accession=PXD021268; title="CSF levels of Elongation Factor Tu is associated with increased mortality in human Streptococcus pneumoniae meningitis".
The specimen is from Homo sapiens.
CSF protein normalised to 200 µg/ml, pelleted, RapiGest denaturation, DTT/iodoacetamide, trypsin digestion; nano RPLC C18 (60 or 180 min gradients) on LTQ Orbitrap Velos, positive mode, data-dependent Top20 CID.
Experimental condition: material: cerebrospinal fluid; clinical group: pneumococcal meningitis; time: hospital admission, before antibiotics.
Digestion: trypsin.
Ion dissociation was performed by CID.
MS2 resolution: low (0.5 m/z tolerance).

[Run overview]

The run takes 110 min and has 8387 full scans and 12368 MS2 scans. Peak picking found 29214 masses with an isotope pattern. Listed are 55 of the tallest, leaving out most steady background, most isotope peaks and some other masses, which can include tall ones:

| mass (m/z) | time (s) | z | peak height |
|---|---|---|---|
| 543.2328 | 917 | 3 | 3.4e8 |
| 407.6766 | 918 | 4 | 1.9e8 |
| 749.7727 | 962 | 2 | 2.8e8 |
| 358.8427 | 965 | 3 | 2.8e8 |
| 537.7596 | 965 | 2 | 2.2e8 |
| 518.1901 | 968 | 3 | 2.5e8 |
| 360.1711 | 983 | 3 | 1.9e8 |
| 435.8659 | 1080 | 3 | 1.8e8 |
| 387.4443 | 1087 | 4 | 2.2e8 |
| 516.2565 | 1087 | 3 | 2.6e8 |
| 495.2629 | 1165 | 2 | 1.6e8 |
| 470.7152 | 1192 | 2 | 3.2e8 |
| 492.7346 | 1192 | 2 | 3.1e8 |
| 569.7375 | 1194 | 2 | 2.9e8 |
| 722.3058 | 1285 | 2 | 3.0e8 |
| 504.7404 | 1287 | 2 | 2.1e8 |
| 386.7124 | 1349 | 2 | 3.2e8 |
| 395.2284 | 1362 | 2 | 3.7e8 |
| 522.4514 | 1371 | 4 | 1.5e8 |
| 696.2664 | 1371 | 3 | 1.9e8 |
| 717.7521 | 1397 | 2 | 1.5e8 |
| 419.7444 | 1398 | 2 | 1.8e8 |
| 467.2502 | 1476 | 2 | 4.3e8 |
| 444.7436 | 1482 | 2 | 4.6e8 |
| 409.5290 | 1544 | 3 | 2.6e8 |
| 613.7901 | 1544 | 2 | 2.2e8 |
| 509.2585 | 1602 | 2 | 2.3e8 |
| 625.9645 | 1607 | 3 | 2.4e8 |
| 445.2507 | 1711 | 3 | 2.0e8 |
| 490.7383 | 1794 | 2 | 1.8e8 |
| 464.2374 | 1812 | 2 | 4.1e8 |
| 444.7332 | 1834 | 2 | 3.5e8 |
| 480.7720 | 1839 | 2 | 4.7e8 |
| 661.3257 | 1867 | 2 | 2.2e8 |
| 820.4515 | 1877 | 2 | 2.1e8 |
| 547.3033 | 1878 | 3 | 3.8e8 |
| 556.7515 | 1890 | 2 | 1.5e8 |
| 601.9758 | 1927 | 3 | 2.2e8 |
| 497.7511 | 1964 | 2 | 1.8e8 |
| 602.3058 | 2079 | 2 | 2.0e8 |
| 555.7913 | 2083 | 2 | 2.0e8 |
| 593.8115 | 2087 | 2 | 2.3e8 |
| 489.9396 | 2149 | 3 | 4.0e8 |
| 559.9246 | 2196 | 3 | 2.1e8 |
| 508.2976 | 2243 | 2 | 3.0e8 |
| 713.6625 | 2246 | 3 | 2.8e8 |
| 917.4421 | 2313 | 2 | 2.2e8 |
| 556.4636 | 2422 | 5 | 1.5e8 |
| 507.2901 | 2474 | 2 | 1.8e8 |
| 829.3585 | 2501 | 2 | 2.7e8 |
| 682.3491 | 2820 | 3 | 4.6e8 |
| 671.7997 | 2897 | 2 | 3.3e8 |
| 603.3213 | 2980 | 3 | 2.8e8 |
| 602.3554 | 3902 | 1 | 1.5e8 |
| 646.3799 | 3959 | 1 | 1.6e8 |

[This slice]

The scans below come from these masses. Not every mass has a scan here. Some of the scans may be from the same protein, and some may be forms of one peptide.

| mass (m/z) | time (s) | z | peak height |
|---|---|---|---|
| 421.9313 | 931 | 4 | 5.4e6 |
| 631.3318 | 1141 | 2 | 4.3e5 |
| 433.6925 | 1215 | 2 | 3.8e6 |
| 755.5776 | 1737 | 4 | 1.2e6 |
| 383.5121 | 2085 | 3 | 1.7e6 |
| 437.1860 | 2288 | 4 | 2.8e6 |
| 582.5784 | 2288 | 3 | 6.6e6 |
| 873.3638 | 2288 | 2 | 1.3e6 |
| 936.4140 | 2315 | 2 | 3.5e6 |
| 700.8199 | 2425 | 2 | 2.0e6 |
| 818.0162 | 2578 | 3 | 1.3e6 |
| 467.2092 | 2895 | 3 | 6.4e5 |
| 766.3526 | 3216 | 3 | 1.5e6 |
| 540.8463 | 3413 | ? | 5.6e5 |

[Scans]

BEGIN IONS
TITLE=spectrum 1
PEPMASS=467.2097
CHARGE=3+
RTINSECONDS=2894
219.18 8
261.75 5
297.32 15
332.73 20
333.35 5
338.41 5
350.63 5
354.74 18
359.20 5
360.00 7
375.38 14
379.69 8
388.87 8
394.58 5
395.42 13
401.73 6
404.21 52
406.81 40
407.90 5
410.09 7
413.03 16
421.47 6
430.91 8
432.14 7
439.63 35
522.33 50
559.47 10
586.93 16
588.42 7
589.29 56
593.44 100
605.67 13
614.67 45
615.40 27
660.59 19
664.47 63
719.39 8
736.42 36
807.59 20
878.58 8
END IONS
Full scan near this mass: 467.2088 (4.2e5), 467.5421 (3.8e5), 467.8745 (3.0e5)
Ranked matches:
1) [Carbamidomethyl]-AVMDDFAAFVEK (0.65)
Source protein: Albumin (ALB, P02768), if the peptide is right
Peaks accounted for:
m/z 593.44: y5
m/z 664.47: y6
m/z 589.29: b5
m/z 404.21: b7 2+
m/z 522.33: y4
m/z 736.42: b6
m/z 439.63: b8 2+
m/z 332.73: y6 2+
m/z 586.93: y10 2+
m/z 297.32: y5 2+
m/z 375.38: y3
m/z 395.42: b7-H2O 2+
m/z 430.91: b8-H2O 2+
m/z 878.58: b8
m/z 359.20: b3
m/z 261.75: y4 2+

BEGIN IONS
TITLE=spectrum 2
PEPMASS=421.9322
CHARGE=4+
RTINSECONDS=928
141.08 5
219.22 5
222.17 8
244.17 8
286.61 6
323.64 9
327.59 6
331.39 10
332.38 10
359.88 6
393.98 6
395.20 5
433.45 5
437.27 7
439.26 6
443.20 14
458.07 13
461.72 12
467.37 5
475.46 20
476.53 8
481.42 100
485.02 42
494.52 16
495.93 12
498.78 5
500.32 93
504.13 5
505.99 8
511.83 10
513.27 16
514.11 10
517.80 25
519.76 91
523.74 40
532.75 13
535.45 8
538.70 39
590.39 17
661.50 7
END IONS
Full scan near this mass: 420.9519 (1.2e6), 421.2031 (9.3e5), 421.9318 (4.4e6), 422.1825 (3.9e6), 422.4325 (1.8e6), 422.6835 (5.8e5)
Ranked matches:
1) [Carbamidomethyl]-ADDKETC[Carbamidomethyl]FAEEGKK (0.40)
2) AD[Carbamidomethyl]DKETC[Carbamidomethyl]FAEEGKK (0.10)
3) ADDKE[Carbamidomethyl]TC[Carbamidomethyl]FAEEGKK (0.05)
4) ADD[Carbamidomethyl]KETC[Carbamidomethyl]FAEEGKK (0.05)
Positional isomers that this scan does not fully resolve.
Source protein: Albumin (ALB, P02768), if the peptide is right
Peaks accounted for (top candidate):
m/z 481.42: y12 3+
m/z 519.76: y13 3+
m/z 485.02: y8 2+
m/z 590.39: y5
m/z 443.20: y11 3+ or y4-H2O
m/z 331.39: y6 2+ or a3
m/z 323.64: y8 3+
m/z 244.17: b2
m/z 535.45: y9 2+
m/z 661.50: y6
m/z 439.26: b7 2+

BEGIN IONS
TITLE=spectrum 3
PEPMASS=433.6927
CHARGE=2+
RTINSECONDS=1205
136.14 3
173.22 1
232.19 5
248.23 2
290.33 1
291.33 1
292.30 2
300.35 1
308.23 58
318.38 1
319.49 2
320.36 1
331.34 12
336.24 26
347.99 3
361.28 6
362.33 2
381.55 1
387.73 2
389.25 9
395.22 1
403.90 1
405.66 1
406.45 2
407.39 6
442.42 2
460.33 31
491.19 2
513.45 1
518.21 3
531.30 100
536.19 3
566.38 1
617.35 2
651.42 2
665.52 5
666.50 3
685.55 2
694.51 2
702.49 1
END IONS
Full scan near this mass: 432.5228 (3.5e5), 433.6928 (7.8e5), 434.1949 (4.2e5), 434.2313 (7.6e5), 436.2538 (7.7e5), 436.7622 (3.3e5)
Ranked matches:
1) [Carbamidomethyl]-DYAEVGR (0.60)
2) D[Carbamidomethyl]YAEVGR (0.30)
Positional isomers that this scan does not fully resolve.
Source protein: Haptoglobin (HP, P00738)
Peaks accounted for (top candidate):
m/z 531.30: y5
m/z 308.23: a2
m/z 460.33: y4
m/z 336.24: b2
m/z 331.34: y3
m/z 389.25: b3-H2O
m/z 407.39: b3
m/z 232.19: y2
m/z 536.19: b4
m/z 518.21: b4-H2O
m/z 136.14: Y immonium
m/z 347.99: y6 2+
m/z 694.51: y6

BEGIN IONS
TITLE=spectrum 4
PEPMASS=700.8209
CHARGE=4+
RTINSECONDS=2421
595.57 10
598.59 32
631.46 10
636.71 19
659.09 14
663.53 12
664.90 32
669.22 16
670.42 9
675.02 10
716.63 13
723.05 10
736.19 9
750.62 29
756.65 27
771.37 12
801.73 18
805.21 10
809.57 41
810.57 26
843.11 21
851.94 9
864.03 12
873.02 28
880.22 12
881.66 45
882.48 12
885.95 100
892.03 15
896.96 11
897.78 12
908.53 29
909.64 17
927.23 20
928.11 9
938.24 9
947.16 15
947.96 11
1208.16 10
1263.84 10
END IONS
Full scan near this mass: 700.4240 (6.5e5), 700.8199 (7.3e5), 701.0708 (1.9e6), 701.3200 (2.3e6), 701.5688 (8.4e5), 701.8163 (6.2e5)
Ranked matches:
1) LVRPEVDVMC[Carbamidomethyl]TAFHDNEETFLKK with a sodium ion in place of a proton (+21.982 Da) (unlocalised) (0.40)
Source protein: Albumin (ALB, P02768), if the peptide is right
Peaks accounted for:
m/z 885.95: b15 2+
m/z 881.66: y14 2+
m/z 809.57: b7
m/z 664.90: y16 3+
m/z 908.53: b8
m/z 810.57: b7 isotope
m/z 801.73: y13 2+
m/z 909.64: b8 isotope
m/z 947.16: y15 2+
m/z 1263.84: b21 2+
m/z 595.57: b5

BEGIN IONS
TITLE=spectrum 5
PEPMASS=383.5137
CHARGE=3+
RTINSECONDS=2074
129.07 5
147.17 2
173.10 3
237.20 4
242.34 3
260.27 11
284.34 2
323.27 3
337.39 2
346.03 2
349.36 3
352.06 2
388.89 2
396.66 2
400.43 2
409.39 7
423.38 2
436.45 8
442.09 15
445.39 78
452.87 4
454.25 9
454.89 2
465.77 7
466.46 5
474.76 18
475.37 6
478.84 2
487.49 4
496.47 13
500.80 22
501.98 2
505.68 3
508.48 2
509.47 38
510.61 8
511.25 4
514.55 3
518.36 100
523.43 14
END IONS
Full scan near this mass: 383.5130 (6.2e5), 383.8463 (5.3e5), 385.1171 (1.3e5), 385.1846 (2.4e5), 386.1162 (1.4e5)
Ranked matches: not identified

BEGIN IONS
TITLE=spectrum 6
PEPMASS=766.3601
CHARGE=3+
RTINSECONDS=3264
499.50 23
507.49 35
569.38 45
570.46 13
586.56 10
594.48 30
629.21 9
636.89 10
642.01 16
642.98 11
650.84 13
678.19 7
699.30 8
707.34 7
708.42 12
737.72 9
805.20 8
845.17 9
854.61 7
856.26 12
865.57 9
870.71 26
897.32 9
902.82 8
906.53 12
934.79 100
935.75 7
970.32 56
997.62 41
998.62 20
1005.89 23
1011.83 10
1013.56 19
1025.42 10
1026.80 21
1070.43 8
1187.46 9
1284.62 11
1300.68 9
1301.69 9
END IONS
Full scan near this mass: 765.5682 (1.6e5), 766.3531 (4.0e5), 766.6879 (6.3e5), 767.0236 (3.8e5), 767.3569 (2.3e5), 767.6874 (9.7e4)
Ranked matches:
1) GTEAAGAMFLEAIPMSIPPEVK with a potassium ion in place of a proton (+37.956 Da); the site is not settled (0.40)
Source protein: Alpha-1-antitrypsin (SERPINA1, P01009), if the peptide is right
Peaks accounted for:
m/z 934.79: y17 2+
m/z 970.32: y18 2+
m/z 569.38: y5
m/z 997.62: y9
m/z 594.48: b12 2+
m/z 870.71: y15 2+
m/z 499.50: y9 2+
m/z 1005.89: y19 2+
m/z 1026.80: b20 2+
m/z 998.62: y9 isotope
m/z 642.01: b13-H2O 2+
m/z 650.84: b13 2+
m/z 570.46: y5 isotope
m/z 1300.68: b13
m/z 1301.69: b13 isotope
m/z 1187.46: b12
m/z 1070.43: y20 2+
m/z 805.20: y14 2+
m/z 699.30: b14 2+

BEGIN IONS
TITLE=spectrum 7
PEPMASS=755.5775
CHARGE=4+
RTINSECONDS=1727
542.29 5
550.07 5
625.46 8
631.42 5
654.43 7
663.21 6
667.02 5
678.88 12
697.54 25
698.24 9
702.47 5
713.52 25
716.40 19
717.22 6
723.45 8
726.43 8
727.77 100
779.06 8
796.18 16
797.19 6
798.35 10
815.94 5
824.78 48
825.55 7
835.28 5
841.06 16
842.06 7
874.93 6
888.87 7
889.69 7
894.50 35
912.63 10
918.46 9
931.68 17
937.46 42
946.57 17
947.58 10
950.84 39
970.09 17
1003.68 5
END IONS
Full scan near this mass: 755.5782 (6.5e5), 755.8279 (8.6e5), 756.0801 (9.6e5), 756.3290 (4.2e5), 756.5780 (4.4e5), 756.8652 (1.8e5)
Ranked matches: no confident match

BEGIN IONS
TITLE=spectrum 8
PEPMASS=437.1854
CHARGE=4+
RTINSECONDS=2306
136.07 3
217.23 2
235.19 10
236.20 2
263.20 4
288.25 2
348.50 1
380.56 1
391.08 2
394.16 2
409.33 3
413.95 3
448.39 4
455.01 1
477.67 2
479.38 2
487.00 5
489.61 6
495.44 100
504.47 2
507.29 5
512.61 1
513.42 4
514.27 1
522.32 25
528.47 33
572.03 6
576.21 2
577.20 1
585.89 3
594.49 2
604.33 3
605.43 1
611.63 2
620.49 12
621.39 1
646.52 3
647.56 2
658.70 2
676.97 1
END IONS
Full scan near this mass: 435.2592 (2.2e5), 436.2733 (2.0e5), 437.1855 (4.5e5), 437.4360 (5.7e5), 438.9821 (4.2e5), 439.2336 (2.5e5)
Ranked matches:
1) YVMLPVADQDQC[Carbamidomethyl]IR with a calcium ion in place of two protons (+37.947 Da); the site is not settled (0.90)
Source protein: Haptoglobin (HP, P00738)
Peaks accounted for:
m/z 522.32: y8 2+
m/z 620.49: y10 2+
m/z 235.19: a2
m/z 572.03: y9 2+
m/z 507.29: b4
m/z 487.00: y7 2+
m/z 448.39: y3
m/z 263.20: b2
m/z 585.89: b10 2+
m/z 604.33: b5

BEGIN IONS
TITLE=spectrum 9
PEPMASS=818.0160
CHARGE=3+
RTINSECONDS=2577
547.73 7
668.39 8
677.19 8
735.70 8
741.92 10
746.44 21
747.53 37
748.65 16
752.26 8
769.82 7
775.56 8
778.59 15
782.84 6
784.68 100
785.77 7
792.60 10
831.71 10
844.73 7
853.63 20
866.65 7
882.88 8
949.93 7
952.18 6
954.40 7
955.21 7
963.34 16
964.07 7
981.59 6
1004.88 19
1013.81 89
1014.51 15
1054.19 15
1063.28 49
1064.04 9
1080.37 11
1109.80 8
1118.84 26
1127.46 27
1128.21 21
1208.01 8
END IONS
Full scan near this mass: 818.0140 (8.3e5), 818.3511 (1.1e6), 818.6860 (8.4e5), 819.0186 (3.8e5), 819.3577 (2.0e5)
Ranked matches:
1) TPEVTC[Carbamidomethyl]VVVDVSHEDPEVQFK + a calcium ion in place of two protons (+37.947 Da) (site open) (0.40)
Source protein: Immunoglobulin heavy constant gamma 3 (IGHG3, P01860), if the peptide is right
Peaks accounted for:
m/z 784.68: y20 3+
m/z 1013.81: y17 2+
m/z 1063.28: y18 2+
m/z 747.53: y6
m/z 1127.46: y19 2+
m/z 853.63: b15 2+
m/z 963.34: y16 2+
m/z 748.65: y6 isotope
m/z 1054.19: y18-H2O 2+
m/z 1080.37: b19 2+
m/z 752.26: y19 3+
m/z 882.88: y15 2+

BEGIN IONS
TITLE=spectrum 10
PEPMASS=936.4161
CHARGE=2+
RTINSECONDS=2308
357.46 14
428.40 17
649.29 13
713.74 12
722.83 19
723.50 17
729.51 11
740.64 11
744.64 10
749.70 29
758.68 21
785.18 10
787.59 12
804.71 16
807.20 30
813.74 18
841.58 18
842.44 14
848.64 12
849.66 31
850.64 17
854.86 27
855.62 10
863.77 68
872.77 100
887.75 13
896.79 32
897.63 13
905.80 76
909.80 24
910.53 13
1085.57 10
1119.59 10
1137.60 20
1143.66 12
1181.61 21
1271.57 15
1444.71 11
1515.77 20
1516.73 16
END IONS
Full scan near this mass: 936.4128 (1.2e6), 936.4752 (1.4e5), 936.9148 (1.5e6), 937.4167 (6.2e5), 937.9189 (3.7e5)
Ranked matches:
1) VFSNGADLSGVTEEAPLK + a calcium ion in place of two protons (+37.947 Da) (site open) (0.40)
Source protein: Alpha-1-antitrypsin (SERPINA1, P01009), if the peptide is right
Peaks accounted for:
m/z 1515.77: b15
m/z 813.74: y16 2+
m/z 428.40: y4
m/z 1516.73: b15 isotope
m/z 804.71: y16-H2O 2+
m/z 357.46: y3
m/z 649.29: y12 2+
m/z 787.59: y7
m/z 1143.66: y11
m/z 1444.71: b14
m/z 729.51: b7
m/z 1085.57: b11

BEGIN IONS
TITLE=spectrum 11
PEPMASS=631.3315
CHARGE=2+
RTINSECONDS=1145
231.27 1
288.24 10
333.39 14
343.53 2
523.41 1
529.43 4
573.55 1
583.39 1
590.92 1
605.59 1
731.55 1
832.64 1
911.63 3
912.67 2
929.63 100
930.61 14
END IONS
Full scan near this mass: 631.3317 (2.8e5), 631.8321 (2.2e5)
Ranked matches:
1) [Carbamidomethyl]-FKPTLSQQQK (0.40)
Source protein: Inter-alpha-trypsin inhibitor heavy chain H4 (ITIH4, Q14624), if the peptide is right
Peaks accounted for:
m/z 929.63: y8
m/z 333.39: b2
m/z 930.61: y8 isotope
m/z 529.43: y9 2+
m/z 911.63: y8-H2O

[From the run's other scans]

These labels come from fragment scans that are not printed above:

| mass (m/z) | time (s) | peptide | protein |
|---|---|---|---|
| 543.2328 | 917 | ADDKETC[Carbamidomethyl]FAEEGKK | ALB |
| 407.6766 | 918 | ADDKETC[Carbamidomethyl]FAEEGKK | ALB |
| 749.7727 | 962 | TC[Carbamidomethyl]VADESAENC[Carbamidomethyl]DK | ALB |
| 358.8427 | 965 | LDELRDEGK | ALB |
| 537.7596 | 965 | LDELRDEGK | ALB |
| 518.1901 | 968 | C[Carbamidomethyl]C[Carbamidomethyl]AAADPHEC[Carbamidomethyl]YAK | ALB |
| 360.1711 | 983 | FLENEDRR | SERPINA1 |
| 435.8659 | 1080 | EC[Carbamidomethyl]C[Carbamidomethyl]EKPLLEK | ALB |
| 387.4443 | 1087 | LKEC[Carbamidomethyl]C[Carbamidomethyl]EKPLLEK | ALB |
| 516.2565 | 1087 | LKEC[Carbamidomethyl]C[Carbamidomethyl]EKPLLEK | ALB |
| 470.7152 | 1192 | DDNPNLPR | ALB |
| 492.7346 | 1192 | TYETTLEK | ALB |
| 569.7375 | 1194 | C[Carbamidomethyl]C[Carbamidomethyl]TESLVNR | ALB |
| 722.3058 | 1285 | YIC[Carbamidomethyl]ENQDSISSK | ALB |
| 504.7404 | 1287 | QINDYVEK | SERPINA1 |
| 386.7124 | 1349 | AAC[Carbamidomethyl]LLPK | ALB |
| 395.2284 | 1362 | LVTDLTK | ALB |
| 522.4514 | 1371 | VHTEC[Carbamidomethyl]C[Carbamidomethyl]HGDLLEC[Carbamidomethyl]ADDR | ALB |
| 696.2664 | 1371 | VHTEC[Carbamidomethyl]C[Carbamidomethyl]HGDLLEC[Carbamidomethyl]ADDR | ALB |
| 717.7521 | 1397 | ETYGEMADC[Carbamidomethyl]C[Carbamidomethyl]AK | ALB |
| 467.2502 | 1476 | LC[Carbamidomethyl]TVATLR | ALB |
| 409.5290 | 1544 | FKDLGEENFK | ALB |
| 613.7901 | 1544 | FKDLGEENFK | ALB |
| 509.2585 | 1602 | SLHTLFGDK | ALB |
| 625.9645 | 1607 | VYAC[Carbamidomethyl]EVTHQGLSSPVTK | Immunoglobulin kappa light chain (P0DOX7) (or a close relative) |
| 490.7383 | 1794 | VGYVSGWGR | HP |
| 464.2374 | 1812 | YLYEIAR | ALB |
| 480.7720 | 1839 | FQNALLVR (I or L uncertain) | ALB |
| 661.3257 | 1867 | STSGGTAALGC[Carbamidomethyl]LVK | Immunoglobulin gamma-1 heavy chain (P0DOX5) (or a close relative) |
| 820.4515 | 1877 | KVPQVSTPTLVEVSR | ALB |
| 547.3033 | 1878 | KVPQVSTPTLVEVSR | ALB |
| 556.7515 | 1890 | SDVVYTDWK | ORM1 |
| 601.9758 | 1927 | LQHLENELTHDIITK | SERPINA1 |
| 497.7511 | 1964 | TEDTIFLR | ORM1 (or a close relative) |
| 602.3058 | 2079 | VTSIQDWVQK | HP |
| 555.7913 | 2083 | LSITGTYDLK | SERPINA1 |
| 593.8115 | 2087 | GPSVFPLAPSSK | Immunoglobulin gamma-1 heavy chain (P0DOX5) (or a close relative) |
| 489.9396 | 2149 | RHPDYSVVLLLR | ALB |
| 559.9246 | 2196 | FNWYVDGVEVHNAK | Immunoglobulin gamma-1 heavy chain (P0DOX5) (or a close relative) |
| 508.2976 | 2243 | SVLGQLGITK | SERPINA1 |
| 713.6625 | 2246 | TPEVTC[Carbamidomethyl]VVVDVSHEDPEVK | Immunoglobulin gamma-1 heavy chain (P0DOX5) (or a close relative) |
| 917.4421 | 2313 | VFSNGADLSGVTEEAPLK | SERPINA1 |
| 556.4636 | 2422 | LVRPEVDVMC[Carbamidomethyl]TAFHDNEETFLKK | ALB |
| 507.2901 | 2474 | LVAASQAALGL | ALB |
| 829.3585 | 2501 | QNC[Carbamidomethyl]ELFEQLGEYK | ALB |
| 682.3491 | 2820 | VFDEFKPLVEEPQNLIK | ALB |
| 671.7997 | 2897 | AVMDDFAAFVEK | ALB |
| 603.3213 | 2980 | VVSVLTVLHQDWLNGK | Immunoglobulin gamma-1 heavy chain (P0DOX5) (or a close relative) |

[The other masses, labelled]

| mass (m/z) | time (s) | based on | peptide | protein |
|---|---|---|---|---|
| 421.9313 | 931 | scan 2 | [Carbamidomethyl]-ADDKETC[Carbamidomethyl]FAEEGKK (only a guess) | ALB, if the peptide is right |
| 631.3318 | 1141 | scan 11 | [Carbamidomethyl]-FKPTLSQQQK (only a guess) | ITIH4, if the peptide is right |
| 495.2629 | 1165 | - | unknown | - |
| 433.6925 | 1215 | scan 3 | [Carbamidomethyl]-DYAEVGR (site uncertain) | HP |
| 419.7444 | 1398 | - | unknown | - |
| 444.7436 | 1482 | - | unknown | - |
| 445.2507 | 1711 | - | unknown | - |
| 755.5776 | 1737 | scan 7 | unknown | - |
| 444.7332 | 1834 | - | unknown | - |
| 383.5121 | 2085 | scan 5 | unknown | - |
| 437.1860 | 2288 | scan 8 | YVMLPVADQDQC[Carbamidomethyl]IR plus a calcium ion in place of two protons (+37.947 Da), site not determined | HP |
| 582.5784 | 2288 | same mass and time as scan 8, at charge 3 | YVMLPVADQDQC[Carbamidomethyl]IR + a calcium ion in place of two protons (+37.947 Da) (site open) | HP |
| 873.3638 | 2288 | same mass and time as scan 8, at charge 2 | YVMLPVADQDQC[Carbamidomethyl]IR, carrying a calcium ion in place of two protons (+37.947 Da) at an undetermined site | HP |
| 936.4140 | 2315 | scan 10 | VFSNGADLSGVTEEAPLK with a calcium ion in place of two protons (+37.947 Da) (unlocalised) (only a guess) | SERPINA1, if the peptide is right |
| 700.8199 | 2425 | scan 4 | LVRPEVDVMC[Carbamidomethyl]TAFHDNEETFLKK with a sodium ion in place of a proton (+21.982 Da) (unlocalised) (only a guess) | ALB, if the peptide is right |
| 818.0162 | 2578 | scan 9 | TPEVTC[Carbamidomethyl]VVVDVSHEDPEVQFK with a calcium ion in place of two protons (+37.947 Da) (unlocalised) (only a guess) | IGHG3, if the peptide is right |
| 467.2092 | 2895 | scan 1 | [Carbamidomethyl]-AVMDDFAAFVEK (uncertain) | ALB, if the peptide is right |
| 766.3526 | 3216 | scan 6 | GTEAAGAMFLEAIPMSIPPEVK plus a potassium ion in place of a proton (+37.956 Da), site not determined (only a guess) | SERPINA1, if the peptide is right |
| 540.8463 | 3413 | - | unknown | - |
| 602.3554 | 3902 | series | probably a PEG-type polymer or detergent, one of a series with steps of C2H4O | - |
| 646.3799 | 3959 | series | probably a PEG-type polymer or detergent, one of a series with steps of C2H4O | - |

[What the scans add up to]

- Scans 3 and 8: 2 peptides of Haptoglobin (HP, P00738). These scans cover residues 271-277 and 298-311 of its 406 residues.